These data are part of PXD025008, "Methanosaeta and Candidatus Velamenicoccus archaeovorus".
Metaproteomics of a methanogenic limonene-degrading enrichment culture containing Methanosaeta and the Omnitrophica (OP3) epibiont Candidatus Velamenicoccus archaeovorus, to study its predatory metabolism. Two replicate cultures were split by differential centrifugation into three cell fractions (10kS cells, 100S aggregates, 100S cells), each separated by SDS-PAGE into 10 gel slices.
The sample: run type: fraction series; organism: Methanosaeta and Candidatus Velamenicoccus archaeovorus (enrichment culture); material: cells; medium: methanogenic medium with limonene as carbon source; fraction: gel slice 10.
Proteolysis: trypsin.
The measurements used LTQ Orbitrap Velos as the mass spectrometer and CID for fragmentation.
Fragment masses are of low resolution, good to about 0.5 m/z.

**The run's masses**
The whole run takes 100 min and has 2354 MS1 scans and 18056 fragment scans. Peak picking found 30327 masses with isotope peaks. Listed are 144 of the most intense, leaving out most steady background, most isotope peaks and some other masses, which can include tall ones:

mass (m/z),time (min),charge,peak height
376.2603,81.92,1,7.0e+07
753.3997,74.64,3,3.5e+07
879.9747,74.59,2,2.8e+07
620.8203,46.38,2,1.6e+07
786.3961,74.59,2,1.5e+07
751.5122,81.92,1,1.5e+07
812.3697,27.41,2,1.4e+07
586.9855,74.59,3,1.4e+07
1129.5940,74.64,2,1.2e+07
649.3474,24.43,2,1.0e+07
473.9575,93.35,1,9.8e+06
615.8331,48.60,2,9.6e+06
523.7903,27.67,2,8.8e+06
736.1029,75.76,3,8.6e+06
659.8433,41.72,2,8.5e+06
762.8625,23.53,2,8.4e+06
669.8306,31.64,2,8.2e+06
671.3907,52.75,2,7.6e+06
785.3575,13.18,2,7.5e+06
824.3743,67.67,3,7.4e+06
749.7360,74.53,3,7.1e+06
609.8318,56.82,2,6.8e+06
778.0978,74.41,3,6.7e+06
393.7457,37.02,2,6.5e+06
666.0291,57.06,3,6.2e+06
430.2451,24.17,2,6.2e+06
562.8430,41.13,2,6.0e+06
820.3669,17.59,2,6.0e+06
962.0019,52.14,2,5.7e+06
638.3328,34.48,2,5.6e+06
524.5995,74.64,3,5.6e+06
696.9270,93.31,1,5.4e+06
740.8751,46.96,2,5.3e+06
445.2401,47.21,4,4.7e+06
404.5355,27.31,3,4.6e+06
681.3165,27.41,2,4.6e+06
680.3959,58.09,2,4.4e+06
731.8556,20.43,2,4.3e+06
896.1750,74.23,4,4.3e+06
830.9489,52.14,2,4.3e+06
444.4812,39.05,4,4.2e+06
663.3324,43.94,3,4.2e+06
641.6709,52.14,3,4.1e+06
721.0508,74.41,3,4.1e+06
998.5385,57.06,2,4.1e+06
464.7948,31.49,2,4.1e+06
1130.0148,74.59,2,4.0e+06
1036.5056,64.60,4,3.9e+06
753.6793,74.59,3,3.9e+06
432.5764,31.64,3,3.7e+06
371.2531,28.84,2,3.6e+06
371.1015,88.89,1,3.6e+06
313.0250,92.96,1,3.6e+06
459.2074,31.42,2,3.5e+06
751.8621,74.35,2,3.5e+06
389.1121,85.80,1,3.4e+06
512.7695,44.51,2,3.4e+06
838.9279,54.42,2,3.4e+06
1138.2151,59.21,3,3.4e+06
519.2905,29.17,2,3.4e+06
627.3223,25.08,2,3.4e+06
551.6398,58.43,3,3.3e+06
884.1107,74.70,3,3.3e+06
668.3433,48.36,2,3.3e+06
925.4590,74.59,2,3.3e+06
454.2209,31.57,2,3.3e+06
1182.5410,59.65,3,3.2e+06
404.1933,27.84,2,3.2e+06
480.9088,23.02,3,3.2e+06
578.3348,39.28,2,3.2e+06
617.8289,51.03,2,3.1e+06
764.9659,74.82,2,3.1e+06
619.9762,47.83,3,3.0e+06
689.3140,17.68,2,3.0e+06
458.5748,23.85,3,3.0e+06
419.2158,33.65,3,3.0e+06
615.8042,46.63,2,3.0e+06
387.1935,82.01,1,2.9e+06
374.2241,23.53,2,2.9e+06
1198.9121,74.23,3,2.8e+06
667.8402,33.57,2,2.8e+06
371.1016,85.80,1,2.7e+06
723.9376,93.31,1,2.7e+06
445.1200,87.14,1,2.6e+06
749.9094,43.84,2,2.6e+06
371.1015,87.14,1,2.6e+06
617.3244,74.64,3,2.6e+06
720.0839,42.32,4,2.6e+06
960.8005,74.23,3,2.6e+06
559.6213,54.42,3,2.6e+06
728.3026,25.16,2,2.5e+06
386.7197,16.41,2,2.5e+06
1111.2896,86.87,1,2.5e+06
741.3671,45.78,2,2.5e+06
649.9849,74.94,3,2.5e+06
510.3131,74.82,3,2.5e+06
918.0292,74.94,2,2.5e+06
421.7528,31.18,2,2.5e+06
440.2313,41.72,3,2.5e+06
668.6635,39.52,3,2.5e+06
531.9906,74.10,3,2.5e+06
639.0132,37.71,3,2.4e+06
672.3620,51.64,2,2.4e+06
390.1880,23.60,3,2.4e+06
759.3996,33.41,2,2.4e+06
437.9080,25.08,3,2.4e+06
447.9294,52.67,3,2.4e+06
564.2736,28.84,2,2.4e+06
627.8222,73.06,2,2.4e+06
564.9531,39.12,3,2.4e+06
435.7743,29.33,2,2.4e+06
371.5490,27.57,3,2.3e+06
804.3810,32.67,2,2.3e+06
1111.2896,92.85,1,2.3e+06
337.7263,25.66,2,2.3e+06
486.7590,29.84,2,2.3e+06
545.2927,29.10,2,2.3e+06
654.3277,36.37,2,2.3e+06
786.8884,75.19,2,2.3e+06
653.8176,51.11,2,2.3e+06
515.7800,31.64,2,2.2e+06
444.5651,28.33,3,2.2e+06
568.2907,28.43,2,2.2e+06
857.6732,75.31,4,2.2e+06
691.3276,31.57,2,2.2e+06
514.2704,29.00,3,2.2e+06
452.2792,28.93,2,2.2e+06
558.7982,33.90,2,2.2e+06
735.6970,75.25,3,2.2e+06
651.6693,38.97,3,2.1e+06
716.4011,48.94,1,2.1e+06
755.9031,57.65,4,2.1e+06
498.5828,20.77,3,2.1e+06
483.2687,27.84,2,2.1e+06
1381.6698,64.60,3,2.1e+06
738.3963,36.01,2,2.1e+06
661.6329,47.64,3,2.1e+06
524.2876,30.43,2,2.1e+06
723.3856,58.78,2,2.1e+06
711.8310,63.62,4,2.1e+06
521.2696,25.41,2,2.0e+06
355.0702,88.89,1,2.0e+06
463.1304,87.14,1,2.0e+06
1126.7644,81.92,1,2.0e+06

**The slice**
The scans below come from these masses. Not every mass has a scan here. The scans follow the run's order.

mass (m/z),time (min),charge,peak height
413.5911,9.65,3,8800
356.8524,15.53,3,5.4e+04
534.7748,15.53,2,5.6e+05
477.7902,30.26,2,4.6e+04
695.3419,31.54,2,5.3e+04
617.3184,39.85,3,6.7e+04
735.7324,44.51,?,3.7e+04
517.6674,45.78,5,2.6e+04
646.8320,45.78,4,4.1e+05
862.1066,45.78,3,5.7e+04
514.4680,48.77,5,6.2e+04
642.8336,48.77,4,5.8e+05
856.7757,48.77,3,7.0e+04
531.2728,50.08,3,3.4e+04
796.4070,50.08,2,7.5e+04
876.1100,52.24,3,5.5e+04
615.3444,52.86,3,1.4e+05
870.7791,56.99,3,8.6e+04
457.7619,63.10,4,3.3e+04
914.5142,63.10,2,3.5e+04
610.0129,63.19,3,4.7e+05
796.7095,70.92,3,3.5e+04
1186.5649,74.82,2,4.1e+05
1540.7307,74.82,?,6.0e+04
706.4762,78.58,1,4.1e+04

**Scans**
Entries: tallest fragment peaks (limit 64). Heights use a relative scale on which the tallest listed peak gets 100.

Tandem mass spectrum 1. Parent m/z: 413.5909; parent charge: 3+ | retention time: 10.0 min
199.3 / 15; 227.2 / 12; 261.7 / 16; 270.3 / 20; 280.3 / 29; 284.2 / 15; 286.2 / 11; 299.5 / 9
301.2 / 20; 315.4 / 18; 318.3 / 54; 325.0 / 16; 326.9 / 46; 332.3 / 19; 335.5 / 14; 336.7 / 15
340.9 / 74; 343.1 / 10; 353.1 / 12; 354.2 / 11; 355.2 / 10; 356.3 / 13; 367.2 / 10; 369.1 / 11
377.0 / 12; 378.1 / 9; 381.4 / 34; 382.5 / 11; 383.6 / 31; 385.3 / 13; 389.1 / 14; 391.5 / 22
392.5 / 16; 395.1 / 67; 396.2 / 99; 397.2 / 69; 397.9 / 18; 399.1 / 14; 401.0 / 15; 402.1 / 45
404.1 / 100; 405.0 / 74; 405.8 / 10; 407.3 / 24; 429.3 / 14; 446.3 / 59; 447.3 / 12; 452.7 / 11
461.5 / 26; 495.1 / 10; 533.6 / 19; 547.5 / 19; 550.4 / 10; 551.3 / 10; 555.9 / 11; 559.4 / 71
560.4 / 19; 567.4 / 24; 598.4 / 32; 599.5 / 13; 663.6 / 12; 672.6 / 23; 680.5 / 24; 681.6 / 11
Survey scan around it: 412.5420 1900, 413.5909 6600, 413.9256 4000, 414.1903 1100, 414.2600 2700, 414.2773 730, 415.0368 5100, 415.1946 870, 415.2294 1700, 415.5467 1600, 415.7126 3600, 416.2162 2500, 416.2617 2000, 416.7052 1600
Peptide: KKGGPVIIQGNK
Reliability: good
Ions assigned: 301.2: y3-NH3; 318.3: y3; 340.9: b7++; 429.3: y4-NH3; 446.3: y4; 447.3: y4 M+1; 461.5: b9++; 555.9: y11++; 559.4: y5; 560.4: y5 M+1; 567.4: b6; 680.5: b7; 681.6: b7 M+1

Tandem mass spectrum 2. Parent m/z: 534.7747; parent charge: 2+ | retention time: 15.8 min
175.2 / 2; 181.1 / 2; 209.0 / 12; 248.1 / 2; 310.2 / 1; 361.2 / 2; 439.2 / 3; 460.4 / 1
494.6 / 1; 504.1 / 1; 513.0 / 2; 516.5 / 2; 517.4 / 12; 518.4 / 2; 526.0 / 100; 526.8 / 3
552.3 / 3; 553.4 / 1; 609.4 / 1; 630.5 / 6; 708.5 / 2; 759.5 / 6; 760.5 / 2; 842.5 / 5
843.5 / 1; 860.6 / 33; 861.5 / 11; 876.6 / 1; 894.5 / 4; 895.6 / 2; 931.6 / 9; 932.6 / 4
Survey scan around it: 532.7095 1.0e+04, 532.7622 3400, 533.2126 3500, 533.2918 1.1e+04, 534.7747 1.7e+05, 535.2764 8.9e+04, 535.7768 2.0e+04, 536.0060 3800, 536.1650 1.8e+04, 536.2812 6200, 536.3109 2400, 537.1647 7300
Peptide: HATEIGVADR
Reliability: firm
Ions assigned: 175.2: y1; 181.1: a2; 209.0: b2; 361.2: y3; 439.2: b4; 517.4: y5; 518.4: y5 M+1; 526.0: precursor-H2O++; 552.3: b5; 553.4: b5 M+1; 630.5: y6; 759.5: y7; 760.5: y7 M+1; 842.5: y8-H2O; 860.6: y8; 861.5: y8 M+1; 894.5: b9; 895.6: b9 M+1; 931.6: y9; 932.6: y9 M+1

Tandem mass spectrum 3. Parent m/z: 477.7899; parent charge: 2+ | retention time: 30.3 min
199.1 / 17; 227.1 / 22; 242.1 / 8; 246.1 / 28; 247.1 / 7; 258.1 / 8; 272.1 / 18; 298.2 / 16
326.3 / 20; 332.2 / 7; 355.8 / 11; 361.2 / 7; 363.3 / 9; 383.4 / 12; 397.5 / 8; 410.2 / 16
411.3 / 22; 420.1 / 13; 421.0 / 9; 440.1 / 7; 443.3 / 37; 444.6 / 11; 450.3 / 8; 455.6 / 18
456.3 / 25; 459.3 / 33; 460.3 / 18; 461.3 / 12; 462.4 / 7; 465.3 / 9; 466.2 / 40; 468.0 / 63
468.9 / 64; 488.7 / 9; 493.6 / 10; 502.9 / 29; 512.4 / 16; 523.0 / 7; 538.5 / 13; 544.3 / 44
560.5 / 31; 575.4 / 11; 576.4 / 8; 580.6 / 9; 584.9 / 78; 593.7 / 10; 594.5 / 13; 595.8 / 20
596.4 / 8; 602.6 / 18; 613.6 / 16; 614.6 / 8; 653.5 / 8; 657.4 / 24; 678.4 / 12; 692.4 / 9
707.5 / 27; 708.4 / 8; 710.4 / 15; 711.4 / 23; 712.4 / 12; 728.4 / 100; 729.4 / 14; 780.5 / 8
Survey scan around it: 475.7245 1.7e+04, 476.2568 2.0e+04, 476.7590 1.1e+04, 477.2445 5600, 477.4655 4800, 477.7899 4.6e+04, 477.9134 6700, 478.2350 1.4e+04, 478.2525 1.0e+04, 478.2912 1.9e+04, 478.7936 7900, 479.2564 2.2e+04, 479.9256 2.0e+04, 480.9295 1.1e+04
Peptide: LIALTGNPR
Reliability: firm
Ions assigned: 199.1: a2; 227.1: b2; 272.1: y2; 298.2: b3; 411.3: b4; 443.3: y4; 468.9: precursor-H2O++; 512.4: b5; 544.3: y5; 657.4: y6; 710.4: y7-H2O; 711.4: y7-NH3; 712.4: y7-NH3 M+1; 728.4: y7; 729.4: y7 M+1; 780.5: b8

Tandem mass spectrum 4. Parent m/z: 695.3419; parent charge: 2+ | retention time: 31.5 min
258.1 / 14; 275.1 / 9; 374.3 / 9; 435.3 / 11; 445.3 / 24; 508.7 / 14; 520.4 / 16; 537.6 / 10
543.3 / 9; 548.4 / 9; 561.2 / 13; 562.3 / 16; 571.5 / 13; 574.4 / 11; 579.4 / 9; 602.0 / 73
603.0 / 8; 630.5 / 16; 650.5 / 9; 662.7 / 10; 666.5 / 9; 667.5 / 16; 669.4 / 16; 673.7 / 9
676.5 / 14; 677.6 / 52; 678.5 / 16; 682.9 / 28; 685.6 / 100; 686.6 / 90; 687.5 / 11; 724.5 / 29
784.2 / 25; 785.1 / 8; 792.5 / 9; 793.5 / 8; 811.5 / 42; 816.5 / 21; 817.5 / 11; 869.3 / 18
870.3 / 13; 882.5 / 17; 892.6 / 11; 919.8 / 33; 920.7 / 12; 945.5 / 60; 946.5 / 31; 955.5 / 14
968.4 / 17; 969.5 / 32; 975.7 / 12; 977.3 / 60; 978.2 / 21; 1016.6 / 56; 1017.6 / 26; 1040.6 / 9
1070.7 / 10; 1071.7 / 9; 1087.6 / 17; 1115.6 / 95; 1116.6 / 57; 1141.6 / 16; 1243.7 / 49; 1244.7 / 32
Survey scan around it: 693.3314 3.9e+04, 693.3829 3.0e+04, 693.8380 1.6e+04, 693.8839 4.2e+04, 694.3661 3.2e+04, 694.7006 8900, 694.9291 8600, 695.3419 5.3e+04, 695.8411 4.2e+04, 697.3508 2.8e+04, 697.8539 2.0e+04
Peptide: YRDYAFEAVQK
Reliability: firm
Ions assigned: 275.1: y2; 374.3: y3; 435.3: b3; 445.3: y4; 574.4: y5; 669.4: b5; 792.5: y7; 816.5: b6; 817.5: b6 M+1; 945.5: b7; 946.5: b7 M+1; 955.5: y8; 1016.6: b8; 1017.6: b8 M+1; 1070.7: y9; 1087.6: a9; 1115.6: b9; 1116.6: b9 M+1; 1243.7: b10; 1244.7: b10 M+1

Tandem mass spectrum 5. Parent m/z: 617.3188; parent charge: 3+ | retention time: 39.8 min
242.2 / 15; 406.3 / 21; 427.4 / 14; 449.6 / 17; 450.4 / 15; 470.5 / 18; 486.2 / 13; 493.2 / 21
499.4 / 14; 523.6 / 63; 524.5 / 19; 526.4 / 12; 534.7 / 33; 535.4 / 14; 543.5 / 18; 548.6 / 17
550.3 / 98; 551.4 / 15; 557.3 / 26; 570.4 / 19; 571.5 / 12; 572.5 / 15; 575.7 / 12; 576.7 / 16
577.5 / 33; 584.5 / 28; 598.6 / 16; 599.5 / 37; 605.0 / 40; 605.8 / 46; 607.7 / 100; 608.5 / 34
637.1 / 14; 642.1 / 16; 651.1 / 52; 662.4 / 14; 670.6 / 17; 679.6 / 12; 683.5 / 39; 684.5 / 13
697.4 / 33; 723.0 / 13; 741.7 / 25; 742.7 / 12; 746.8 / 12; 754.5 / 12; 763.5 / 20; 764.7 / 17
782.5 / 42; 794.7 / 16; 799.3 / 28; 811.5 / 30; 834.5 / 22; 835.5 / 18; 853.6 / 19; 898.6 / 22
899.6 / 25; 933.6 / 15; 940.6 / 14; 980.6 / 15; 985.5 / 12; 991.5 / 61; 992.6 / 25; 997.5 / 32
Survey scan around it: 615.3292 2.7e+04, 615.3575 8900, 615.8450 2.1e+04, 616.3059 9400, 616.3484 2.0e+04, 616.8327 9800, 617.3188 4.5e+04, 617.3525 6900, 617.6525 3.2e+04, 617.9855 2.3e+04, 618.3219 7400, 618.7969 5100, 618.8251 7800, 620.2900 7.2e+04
Peptide: VGKGDIIVAGENFGSGSSR
Reliability: firm
Ions assigned: 406.3: y4; 427.4: b9++; 493.2: y5; 499.4: y10++; 534.7: y11++; 550.3: y6; 551.4: y6 M+1; 570.4: b6; 577.5: b12++; 584.5: y12++ or y18+++; 651.1: b13++; 670.6: b14-H2O++; 679.6: b14++; 683.5: b7; 684.5: b7 M+1; 697.4: y7; 723.0: b15++; 754.5: a8; 782.5: b8; 811.5: y8; 853.6: b9; 940.6: y9; 997.5: y10

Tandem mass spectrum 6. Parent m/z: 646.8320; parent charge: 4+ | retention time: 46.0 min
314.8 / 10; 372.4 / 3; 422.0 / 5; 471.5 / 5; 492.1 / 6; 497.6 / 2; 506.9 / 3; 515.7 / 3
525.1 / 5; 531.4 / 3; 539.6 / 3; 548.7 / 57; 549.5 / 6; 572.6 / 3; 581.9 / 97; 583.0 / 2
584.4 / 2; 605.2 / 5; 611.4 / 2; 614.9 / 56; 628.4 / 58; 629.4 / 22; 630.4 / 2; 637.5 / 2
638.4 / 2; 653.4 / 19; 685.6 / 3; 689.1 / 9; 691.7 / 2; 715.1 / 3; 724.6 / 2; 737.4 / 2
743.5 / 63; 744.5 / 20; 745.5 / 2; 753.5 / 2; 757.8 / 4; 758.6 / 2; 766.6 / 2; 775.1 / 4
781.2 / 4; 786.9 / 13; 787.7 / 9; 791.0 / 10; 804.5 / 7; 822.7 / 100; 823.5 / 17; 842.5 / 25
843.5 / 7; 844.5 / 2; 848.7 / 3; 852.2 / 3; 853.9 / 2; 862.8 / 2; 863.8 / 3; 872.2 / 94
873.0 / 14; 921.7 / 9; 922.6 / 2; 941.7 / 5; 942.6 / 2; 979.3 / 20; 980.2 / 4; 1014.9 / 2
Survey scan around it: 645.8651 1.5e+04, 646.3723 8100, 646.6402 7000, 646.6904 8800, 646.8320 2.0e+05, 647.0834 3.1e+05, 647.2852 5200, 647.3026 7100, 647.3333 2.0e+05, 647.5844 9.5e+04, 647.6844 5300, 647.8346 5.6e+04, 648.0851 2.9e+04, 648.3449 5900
Peptide: PEHM(ox)PEDTKPVVPVAVVDPDQLR
Reliability: firm
Ions assigned: 314.8: y5++; 531.4: y4; 548.7: b15+++; 581.9: b16+++; 614.9: b17+++; 628.4: y5; 629.4: y5 M+1; 653.4: b18+++; 689.1: b12++; 743.5: y6; 744.5: y6 M+1; 786.9: b14++ or y21+++; 822.7: b15++; 842.5: y7; 843.5: y7 M+1; 872.2: b16++; 921.7: b17++; 941.7: y8; 942.6: y8 M+1; 979.3: b18++

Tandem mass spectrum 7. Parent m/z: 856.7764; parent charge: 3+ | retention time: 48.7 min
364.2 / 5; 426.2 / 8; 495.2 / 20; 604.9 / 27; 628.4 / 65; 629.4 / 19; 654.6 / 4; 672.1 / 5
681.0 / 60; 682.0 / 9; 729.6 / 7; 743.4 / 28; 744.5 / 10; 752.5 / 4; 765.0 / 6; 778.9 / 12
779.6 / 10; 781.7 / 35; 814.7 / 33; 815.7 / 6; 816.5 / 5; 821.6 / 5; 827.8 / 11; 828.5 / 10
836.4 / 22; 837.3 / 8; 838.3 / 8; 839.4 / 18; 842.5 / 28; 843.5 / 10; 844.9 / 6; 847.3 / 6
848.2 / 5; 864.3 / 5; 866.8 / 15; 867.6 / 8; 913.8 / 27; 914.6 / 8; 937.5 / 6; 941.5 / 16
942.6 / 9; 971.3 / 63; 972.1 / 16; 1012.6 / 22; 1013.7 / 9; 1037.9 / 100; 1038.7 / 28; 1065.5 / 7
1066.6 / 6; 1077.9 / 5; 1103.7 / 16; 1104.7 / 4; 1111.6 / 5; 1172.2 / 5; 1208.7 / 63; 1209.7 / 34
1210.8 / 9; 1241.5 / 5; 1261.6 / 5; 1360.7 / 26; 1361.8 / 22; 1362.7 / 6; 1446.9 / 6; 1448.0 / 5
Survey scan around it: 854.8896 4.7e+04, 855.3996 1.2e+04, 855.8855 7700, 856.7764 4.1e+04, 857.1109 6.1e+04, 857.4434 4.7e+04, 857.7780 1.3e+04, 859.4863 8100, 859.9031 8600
Compared with scan 6, the neutral mass is about 15.99 Da lighter. Shared peaks include scan 6's y5, y6, y7 and y8. Moved by the same mass, divided by the ion's charge: scan 6's b12++ to 681.0, b15++ to 814.7, b16++ to 864.3, b17++ to 913.8, b18++ to 971.3.
Peptide: PEHMPEDTKPVVPVAVVDPDQLR
Reliability: firm
Ions assigned: 364.2: b3; 495.2: b4; 604.9: y11++; 628.4: y5; 629.4: y5 M+1; 654.6: y12++; 681.0: b12++; 729.6: b13++; 743.4: y6; 744.5: y6 M+1; 752.5: y14++; 778.9: b14++; 781.7: y21+++; 814.7: b15++; 836.4: b7; 837.3: b7 M+1; 842.5: y7; 843.5: y7 M+1; 864.3: b16++; 913.8: b17++; 937.5: b8; 941.5: y8; 942.6: y8 M+1; 971.3: b18++; 1012.6: y9; 1013.7: y9 M+1; 1037.9: y19++; 1065.5: b9; 1111.6: y10; 1208.7: y11; 1209.7: y11 M+1; 1261.6: b11; 1360.7: b12; 1361.8: b12 M+1

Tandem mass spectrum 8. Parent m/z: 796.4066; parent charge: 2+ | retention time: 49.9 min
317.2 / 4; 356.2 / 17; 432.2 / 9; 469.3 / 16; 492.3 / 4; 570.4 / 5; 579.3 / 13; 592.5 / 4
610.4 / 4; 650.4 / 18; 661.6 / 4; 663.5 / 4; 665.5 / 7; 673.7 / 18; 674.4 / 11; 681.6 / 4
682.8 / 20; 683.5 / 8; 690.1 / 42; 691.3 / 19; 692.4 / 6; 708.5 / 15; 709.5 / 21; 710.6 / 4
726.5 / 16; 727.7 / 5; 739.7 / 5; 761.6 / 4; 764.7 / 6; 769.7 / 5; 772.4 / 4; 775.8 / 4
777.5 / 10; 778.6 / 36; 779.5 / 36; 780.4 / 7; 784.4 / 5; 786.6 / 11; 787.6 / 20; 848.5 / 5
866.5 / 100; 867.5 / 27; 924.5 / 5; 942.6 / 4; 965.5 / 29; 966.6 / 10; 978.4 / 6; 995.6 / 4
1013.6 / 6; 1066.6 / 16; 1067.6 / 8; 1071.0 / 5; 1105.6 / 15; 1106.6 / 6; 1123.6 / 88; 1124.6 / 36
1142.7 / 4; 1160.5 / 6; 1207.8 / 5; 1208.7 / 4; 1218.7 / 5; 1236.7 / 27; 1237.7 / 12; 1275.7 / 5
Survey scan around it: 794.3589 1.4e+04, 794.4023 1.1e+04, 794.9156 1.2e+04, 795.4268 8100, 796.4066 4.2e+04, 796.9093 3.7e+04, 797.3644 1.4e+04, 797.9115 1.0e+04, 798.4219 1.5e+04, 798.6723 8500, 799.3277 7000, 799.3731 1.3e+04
Peptide: LNQIGTVSEAFDAAR
Reliability: firm
Ions assigned: 317.2: y3; 356.2: b3; 432.2: y4; 469.3: b4; 579.3: y5; 610.4: b6-NH3; 650.4: y6; 682.8: y13++; 708.5: b7-H2O; 709.5: b7-NH3; 710.6: b7-NH3 M+1; 726.5: b7; 779.5: y7; 780.4: y7 M+1; 787.6: precursor-H2O++; 848.5: y8-H2O; 866.5: y8; 867.5: y8 M+1; 924.5: b9-H2O; 942.6: b9; 965.5: y9; 966.6: y9 M+1; 995.6: b10-H2O; 1013.6: b10; 1066.6: y10; 1067.6: y10 M+1; 1105.6: y11-H2O; 1123.6: y11; 1124.6: y11 M+1; 1142.7: b11-H2O; 1218.7: y12-H2O; 1236.7: y12; 1237.7: y12 M+1; 1275.7: b12

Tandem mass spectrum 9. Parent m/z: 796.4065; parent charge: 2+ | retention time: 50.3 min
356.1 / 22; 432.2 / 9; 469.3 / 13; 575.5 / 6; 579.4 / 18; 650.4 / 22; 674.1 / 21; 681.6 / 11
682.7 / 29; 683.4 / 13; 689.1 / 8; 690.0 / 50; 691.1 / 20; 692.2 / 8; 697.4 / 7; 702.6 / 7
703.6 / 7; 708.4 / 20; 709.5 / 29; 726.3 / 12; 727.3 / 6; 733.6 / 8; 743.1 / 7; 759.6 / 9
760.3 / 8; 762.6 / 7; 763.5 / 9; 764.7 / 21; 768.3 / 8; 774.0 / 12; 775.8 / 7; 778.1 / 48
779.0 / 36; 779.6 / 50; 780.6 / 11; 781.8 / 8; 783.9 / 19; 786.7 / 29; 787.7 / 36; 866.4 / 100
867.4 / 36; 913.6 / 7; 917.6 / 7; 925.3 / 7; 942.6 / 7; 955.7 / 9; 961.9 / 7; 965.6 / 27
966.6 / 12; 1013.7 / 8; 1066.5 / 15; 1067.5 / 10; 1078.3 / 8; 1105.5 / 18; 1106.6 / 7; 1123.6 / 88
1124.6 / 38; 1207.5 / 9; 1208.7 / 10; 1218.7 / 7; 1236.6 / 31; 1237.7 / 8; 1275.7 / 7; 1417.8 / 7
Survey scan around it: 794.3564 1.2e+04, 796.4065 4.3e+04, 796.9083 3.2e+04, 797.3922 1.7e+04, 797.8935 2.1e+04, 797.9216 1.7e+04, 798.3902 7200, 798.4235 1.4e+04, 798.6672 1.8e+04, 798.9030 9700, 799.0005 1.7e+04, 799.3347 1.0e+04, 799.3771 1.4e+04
The same precursor as scan 8 and at about the same time. Shared peaks include that scan's y5, y6, y7, y8, y9, y10, y11 and y12.
Peptide: LNQIGTVSEAFDAAR
Reliability: firm
Ions assigned: 356.1: b3; 432.2: y4; 469.3: b4; 579.4: y5; 650.4: y6; 708.4: b7-H2O; 709.5: b7-NH3; 726.3: b7; 727.3: b7 M+1; 779.6: y7; 780.6: y7 M+1; 787.7: precursor-H2O++; 866.4: y8; 867.4: y8 M+1; 942.6: b9; 965.6: y9; 966.6: y9 M+1; 1013.7: b10; 1066.5: y10; 1067.5: y10 M+1; 1105.5: y11-H2O; 1123.6: y11; 1124.6: y11 M+1; 1218.7: y12-H2O; 1236.6: y12; 1237.7: y12 M+1; 1275.7: b12; 1417.8: b14

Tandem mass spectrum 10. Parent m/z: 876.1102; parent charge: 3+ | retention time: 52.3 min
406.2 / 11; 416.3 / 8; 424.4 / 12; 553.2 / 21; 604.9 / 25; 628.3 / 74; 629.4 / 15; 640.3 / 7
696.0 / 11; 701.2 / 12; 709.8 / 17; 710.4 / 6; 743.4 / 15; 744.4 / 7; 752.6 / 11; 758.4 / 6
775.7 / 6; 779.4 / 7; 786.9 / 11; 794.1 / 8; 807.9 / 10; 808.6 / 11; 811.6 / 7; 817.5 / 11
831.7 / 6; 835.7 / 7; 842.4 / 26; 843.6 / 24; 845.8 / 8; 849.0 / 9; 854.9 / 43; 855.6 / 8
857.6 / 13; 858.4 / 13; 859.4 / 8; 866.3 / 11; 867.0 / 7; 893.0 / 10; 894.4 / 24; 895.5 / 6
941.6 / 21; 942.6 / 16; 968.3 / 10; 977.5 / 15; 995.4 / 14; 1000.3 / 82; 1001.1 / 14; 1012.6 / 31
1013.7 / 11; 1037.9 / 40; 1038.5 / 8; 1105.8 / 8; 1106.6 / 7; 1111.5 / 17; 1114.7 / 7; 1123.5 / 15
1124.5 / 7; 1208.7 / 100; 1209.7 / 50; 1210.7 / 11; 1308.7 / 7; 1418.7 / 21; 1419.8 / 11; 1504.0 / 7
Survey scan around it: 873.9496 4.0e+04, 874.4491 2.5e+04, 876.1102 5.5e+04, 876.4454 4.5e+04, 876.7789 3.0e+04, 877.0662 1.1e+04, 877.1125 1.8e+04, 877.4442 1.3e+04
Against scan 6, this peptide measures about 42.01 Da heavier. Recurring here: scan 6's y5, y6, y7 and y8. Shifted by that mass, divided by the ion's charge: scan 6's b12++ to 709.8, b16++ to 893.0, b18++ to 1000.3.
Peptide: (ac)-PEHM(ox)PEDTKPVVPVAVVDPDQLR
Reliability: firm
Ions assigned: 406.2: b3; 416.3: y3; 553.2: b4; 604.9: y11++; 628.3: y5; 629.4: y5 M+1; 709.8: b12++; 743.4: y6; 744.4: y6 M+1; 752.6: y14++; 758.4: b13++; 779.4: b6; 786.9: y21+++; 842.4: y7; 866.3: a7; 867.0: y16++; 893.0: b16++; 894.4: b7; 895.5: b7 M+1; 941.6: y8; 995.4: b8; 1000.3: b18++; 1012.6: y9; 1013.7: y9 M+1; 1037.9: y19++; 1111.5: y10 or y20++; 1123.5: b9; 1124.5: b9 M+1; 1208.7: y11; 1209.7: y11 M+1; 1418.7: b12; 1419.8: b12 M+1; 1504.0: y14

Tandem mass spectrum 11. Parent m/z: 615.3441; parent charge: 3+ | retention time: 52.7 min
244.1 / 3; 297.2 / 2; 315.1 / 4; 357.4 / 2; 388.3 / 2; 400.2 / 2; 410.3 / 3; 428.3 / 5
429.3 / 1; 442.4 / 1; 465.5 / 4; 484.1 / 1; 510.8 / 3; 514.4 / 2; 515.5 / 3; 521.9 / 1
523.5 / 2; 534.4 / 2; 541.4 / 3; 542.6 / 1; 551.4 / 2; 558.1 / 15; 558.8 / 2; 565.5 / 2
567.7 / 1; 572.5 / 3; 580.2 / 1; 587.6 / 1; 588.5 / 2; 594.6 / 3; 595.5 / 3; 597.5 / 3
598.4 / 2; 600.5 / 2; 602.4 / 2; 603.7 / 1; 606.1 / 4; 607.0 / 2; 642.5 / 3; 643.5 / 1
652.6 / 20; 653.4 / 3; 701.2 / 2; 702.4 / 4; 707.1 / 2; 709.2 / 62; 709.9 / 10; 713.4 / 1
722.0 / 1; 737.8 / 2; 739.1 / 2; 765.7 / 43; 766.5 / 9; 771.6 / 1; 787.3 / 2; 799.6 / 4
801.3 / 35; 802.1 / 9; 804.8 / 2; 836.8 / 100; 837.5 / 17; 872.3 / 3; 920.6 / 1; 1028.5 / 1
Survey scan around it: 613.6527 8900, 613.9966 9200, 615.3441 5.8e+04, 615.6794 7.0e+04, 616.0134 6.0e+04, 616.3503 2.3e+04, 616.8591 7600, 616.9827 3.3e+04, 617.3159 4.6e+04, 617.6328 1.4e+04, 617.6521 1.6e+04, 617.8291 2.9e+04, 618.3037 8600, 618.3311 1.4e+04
Peptide: TAAAILNM(ox)LSEKPEVLK
Reliability: firm
Ions assigned: 244.1: b3; 315.1: b4; 400.2: a5; 410.3: b5-H2O; 428.3: b5; 429.3: b5 M+1; 465.5: y8++; 541.4: b6; 558.1: y15+++; 652.6: y11++; 709.2: y12++; 765.7: y13++; 801.3: y14++; 836.8: y15++; 872.3: y16++

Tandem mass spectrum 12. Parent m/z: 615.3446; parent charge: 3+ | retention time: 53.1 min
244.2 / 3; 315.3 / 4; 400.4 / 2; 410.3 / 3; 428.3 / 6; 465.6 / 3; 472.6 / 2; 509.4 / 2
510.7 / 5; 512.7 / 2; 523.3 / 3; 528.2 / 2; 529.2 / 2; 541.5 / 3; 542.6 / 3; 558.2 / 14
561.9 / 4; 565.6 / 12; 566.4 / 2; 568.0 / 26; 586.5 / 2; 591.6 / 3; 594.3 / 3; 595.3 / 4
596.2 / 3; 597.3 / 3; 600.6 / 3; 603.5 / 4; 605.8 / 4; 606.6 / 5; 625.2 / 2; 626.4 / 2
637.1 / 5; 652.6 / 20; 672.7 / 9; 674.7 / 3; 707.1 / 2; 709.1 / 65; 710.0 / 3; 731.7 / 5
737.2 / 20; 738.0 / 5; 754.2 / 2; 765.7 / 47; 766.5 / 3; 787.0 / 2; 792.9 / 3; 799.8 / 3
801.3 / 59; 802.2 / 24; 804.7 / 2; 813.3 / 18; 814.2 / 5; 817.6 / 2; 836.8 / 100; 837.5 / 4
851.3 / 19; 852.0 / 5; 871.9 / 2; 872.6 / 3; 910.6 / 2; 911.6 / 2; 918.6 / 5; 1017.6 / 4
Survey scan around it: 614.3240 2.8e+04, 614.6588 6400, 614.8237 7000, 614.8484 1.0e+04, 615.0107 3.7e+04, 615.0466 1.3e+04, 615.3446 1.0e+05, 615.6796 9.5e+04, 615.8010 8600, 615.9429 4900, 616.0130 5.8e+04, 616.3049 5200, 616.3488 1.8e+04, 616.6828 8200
The same precursor as scan 11 and at about the same time. The peaks in common include that scan's b4, b5, y11++, y12++, y13++, y14++, y15++ and y15+++.
Peptide: TAAAILNM(ox)LSEKPEVLK
Reliability: firm
Ions assigned: 244.2: b3; 315.3: b4; 410.3: b5-H2O; 428.3: b5; 523.3: b6-H2O; 558.2: y15+++; 652.6: y11++; 709.1: y12++; 765.7: y13++; 801.3: y14++; 836.8: y15++

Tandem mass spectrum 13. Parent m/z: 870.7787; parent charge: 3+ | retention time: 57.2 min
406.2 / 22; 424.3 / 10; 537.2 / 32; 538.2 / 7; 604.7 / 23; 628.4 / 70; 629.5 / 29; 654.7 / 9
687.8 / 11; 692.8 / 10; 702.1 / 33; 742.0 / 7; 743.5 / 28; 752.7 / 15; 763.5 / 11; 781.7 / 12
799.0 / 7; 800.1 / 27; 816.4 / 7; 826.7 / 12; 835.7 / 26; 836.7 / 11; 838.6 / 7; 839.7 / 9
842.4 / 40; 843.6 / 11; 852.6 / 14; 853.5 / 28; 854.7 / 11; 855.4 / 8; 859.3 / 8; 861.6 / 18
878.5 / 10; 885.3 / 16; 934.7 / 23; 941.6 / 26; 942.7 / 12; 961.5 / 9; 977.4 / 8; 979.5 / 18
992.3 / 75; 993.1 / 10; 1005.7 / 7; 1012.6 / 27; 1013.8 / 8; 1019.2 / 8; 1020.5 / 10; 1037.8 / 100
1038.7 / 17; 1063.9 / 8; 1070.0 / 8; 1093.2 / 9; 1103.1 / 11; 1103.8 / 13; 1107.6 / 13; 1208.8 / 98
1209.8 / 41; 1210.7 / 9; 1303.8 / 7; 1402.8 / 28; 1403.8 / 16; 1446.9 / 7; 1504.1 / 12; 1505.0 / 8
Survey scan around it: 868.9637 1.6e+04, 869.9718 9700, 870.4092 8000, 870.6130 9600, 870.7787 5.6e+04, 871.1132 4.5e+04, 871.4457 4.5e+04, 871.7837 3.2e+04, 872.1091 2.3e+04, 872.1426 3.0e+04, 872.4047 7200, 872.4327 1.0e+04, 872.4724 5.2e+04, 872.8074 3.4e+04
Relative to scan 10, this peptide measures about 15.99 Da lighter. Shared peaks include that scan's y5, y6, y7, y8, y9, y11, y14++ and y19++. Moved by the same mass: scan 10's b4 to 537.2, b6 to 763.5, b7 to 878.5, b8 to 979.5, b9 to 1107.6.
Peptide: (ac)-PEHMPEDTKPVVPVAVVDPDQLR
Reliability: firm
Ions assigned: 406.2: b3; 537.2: b4; 538.2: b4 M+1; 628.4: y5; 629.5: y5 M+1; 654.7: y12++; 702.1: b12++; 743.5: y6; 752.7: y14++; 763.5: b6; 781.7: y21+++; 800.1: b14++; 816.4: y15++; 826.7: b15-H2O++; 835.7: b15++; 842.4: y7; 878.5: b7; 885.3: b16++; 934.7: b17++; 941.6: y8; 942.7: y8 M+1; 961.5: b8-H2O; 979.5: b8; 992.3: b18++; 1012.6: y9; 1013.8: y9 M+1; 1037.8: y19++; 1103.1: y20++; 1107.6: b9; 1208.8: y11; 1209.8: y11 M+1; 1303.8: b11; 1402.8: b12; 1403.8: b12 M+1

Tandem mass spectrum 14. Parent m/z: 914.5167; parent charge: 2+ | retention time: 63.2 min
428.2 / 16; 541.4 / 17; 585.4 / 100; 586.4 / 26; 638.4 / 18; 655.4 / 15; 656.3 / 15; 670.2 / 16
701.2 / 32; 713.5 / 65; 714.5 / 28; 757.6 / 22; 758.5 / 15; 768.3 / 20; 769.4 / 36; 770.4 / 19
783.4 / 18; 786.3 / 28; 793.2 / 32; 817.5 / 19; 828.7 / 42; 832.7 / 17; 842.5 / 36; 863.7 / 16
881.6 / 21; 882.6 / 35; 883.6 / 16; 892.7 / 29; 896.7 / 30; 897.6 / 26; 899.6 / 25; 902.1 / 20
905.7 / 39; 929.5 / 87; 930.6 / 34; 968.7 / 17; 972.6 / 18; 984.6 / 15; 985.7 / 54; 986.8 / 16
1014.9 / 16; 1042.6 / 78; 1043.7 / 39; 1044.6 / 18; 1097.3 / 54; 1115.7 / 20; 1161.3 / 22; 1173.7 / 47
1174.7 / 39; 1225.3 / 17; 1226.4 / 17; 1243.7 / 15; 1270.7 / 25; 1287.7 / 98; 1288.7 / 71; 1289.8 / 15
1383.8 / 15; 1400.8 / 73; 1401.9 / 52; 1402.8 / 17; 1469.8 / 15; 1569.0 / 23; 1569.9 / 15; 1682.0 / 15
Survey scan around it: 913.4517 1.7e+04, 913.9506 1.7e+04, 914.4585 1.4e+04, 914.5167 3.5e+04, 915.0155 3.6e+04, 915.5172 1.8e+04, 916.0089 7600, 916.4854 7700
Compared with scan 11, the neutral mass is about 15.99 Da lighter. The peaks in common include scan 11's b5 and b6. Shifted by that mass, divided by the ion's charge: that scan's y12++ to 701.2, y13++ to 757.6, y14++ to 793.2, y15++ to 828.7.
Peptide: TAAAILNMLSEKPEVLK
Reliability: firm
Ions assigned: 428.2: b5; 541.4: b6; 585.4: y5; 586.4: y5 M+1; 638.4: b7-NH3; 655.4: b7; 701.2: y12++; 713.5: y6; 714.5: y6 M+1; 757.6: y13++; 769.4: b8-NH3; 770.4: b8-NH3 M+1; 786.3: b8; 793.2: y14++; 828.7: y15++; 842.5: y7; 899.6: b9; 905.7: precursor-H2O++; 929.5: y8; 930.6: y8 M+1; 1042.6: y9; 1043.7: y9 M+1; 1115.7: b11; 1173.7: y10; 1174.7: y10 M+1; 1243.7: b12; 1270.7: y11-NH3; 1287.7: y11; 1288.7: y11 M+1; 1383.8: y12-NH3; 1400.8: y12; 1401.9: y12 M+1; 1469.8: b14; 1682.0: b16

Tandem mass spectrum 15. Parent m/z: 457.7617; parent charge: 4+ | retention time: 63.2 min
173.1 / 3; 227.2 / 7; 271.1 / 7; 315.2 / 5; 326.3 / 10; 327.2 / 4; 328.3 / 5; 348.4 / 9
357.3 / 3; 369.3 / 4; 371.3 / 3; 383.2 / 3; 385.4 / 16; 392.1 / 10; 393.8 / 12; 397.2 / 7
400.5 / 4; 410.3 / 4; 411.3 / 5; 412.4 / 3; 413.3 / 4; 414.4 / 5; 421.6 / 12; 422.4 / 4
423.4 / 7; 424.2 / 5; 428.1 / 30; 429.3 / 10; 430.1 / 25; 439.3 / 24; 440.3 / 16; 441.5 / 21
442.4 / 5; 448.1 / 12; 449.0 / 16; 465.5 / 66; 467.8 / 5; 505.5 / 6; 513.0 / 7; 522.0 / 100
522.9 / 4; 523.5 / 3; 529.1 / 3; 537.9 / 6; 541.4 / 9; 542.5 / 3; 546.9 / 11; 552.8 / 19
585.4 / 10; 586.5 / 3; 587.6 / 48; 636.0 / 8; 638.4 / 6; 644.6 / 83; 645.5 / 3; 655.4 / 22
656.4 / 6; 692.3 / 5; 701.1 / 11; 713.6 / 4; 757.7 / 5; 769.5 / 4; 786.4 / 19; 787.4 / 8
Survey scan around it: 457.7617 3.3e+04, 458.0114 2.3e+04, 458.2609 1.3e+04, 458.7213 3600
The same neutral mass as scan 14, in a different charge state and at about the same time. Recurring here: scan 14's b6, b7, b8, y5, y6 and y12++.
Peptide: TAAAILNMLSEKPEVLK
Reliability: firm
Ions assigned: 173.1: b2; 315.2: b4; 348.4: y9+++ or y6-H2O++; 392.1: y10+++; 393.8: b8++; 430.1: y11+++; 465.5: y8++; 522.0: y9++; 541.4: b6; 542.5: b6 M+1; 552.8: y15+++; 585.4: y5; 586.5: y5 M+1; 587.6: y10++; 644.6: y11++; 655.4: b7; 656.4: b7 M+1; 701.1: y12++; 713.6: y6; 786.4: b8; 787.4: b8 M+1

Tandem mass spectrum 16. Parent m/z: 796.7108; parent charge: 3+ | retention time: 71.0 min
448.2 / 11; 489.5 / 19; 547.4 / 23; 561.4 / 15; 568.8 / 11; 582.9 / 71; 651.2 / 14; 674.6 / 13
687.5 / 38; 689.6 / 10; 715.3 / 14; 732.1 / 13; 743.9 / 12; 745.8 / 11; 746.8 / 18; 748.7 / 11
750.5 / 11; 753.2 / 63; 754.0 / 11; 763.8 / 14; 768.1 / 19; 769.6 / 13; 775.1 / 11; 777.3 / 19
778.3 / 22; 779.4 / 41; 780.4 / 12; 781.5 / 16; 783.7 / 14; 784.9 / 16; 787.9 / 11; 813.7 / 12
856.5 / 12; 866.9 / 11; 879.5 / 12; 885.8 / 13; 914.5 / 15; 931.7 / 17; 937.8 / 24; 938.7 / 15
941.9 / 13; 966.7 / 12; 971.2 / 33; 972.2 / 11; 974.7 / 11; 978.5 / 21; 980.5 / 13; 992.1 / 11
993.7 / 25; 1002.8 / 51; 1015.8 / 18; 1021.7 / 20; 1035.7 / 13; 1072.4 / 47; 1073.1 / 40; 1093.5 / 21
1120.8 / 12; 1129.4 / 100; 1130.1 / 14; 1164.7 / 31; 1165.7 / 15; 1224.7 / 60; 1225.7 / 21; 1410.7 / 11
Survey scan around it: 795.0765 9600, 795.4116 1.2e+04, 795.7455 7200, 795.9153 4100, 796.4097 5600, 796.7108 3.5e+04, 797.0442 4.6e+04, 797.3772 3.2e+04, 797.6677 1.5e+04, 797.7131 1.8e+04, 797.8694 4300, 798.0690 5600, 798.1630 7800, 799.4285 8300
Peptide: ITDKYEEVGEPEYSEIM(ox)NLI
Reliability: firm
Ions assigned: 582.9: b10++; 748.7: y6; 750.5: b6; 777.3: b13++; 879.5: b7; 885.8: b15++; 941.9: b16++; 978.5: b8; 980.5: y8-H2O; 1015.8: b17++; 1035.7: b9; 1072.4: b18++; 1129.4: b19++; 1164.7: b10; 1165.7: b10 M+1; 1224.7: y10; 1225.7: y10 M+1; 1410.7: y12

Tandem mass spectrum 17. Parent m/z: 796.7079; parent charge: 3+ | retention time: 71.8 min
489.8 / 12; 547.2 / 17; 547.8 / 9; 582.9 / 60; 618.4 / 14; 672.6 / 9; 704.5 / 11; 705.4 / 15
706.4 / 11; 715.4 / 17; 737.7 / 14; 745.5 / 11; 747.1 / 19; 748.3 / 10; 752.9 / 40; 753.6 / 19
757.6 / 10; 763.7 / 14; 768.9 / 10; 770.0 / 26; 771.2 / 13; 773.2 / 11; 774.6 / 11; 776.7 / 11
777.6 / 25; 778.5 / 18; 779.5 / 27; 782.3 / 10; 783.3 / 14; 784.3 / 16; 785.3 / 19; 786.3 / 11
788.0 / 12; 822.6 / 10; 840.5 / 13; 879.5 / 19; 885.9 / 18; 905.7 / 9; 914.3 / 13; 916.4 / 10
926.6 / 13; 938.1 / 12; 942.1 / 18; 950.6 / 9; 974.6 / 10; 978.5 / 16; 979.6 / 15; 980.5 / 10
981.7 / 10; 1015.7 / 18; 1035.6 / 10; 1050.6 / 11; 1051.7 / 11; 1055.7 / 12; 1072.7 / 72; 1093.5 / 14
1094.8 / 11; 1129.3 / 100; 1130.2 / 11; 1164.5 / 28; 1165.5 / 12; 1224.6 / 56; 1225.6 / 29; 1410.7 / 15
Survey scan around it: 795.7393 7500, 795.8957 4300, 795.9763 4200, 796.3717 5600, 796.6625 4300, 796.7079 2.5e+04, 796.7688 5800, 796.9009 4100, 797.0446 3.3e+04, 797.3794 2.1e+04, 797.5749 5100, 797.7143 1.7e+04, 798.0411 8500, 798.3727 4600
Same precursor as scan 16. Recurring here: scan 16's b10++, b13++, b16++, b17++, b18++, b19++, y10 and y12.
Peptide: ITDKYEEVGEPEYSEIM(ox)NLI
Reliability: firm
Ions assigned: 489.8: b8++; 582.9: b10++; 777.6: b13++; 879.5: b7; 942.1: b16++; 978.5: b8; 1015.7: b17++; 1035.6: b9; 1072.7: b18++; 1129.3: b19++; 1164.5: b10; 1165.5: b10 M+1; 1224.6: y10; 1225.6: y10 M+1; 1410.7: y12

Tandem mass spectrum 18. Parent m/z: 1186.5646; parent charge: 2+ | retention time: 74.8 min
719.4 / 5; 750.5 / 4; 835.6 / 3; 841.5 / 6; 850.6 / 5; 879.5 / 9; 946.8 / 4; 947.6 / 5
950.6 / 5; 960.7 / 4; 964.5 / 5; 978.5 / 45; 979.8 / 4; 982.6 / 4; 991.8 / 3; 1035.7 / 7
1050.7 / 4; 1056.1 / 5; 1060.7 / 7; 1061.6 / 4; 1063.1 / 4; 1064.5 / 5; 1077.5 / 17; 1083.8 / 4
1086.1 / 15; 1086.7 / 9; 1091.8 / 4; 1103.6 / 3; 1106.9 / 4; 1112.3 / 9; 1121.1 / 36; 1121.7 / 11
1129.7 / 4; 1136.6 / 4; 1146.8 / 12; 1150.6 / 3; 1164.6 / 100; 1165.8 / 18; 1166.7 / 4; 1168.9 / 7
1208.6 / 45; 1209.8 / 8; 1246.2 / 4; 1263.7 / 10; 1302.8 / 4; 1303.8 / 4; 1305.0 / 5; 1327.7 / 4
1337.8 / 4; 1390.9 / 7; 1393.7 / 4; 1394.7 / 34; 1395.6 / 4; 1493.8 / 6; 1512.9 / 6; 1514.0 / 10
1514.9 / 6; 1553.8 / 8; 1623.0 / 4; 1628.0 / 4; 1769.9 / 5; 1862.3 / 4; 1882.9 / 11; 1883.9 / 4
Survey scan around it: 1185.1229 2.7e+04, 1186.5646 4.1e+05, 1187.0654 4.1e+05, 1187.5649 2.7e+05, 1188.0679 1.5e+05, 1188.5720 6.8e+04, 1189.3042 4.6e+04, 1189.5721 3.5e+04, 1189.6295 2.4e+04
Against scan 17, this peptide measures about 15.99 Da lighter. The peaks in common include scan 17's b7, b8 and b10. Shifted by that mass: scan 17's y10 to 1208.6, y12 to 1394.7.
Peptide: ITDKYEEVGEPEYSEIMNLI
Reliability: firm
Ions assigned: 750.5: b6; 879.5: b7; 950.6: a8; 960.7: b8-H2O; 964.5: y8-H2O; 978.5: b8; 982.6: y8; 1112.3: b19-H2O++; 1121.1: b19++ or y19-H2O++; 1136.6: a10; 1164.6: b10; 1165.8: b10 M+1; 1208.6: y10; 1209.8: y10 M+1; 1337.8: y11; 1394.7: y12; 1395.6: y12 M+1; 1493.8: y13; 1553.8: b13; 1769.9: b15; 1882.9: b16; 1883.9: b16 M+1

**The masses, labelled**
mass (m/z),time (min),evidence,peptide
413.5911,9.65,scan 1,KKGGPVIIQGNK
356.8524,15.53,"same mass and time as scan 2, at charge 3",HATEIGVADR
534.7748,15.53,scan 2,HATEIGVADR
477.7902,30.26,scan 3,LIALTGNPR
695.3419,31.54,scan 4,YRDYAFEAVQK
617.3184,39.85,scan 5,VGKGDIIVAGENFGSGSSR
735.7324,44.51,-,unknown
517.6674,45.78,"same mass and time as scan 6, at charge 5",PEHM(ox)PEDTKPVVPVAVVDPDQLR
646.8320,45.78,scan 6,PEHM(ox)PEDTKPVVPVAVVDPDQLR
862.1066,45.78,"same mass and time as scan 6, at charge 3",PEHM(ox)PEDTKPVVPVAVVDPDQLR
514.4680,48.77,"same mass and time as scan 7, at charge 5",PEHMPEDTKPVVPVAVVDPDQLR
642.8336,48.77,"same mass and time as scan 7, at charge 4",PEHMPEDTKPVVPVAVVDPDQLR
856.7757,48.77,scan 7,PEHMPEDTKPVVPVAVVDPDQLR
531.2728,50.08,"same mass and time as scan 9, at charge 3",LNQIGTVSEAFDAAR
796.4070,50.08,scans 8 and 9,LNQIGTVSEAFDAAR
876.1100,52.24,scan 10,(ac)-PEHM(ox)PEDTKPVVPVAVVDPDQLR
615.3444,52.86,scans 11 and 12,TAAAILNM(ox)LSEKPEVLK
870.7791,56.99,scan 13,(ac)-PEHMPEDTKPVVPVAVVDPDQLR
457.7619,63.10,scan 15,TAAAILNMLSEKPEVLK
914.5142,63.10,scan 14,TAAAILNMLSEKPEVLK
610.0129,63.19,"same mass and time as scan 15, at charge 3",TAAAILNMLSEKPEVLK
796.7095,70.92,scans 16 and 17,ITDKYEEVGEPEYSEIM(ox)NLI
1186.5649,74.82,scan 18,ITDKYEEVGEPEYSEIMNLI
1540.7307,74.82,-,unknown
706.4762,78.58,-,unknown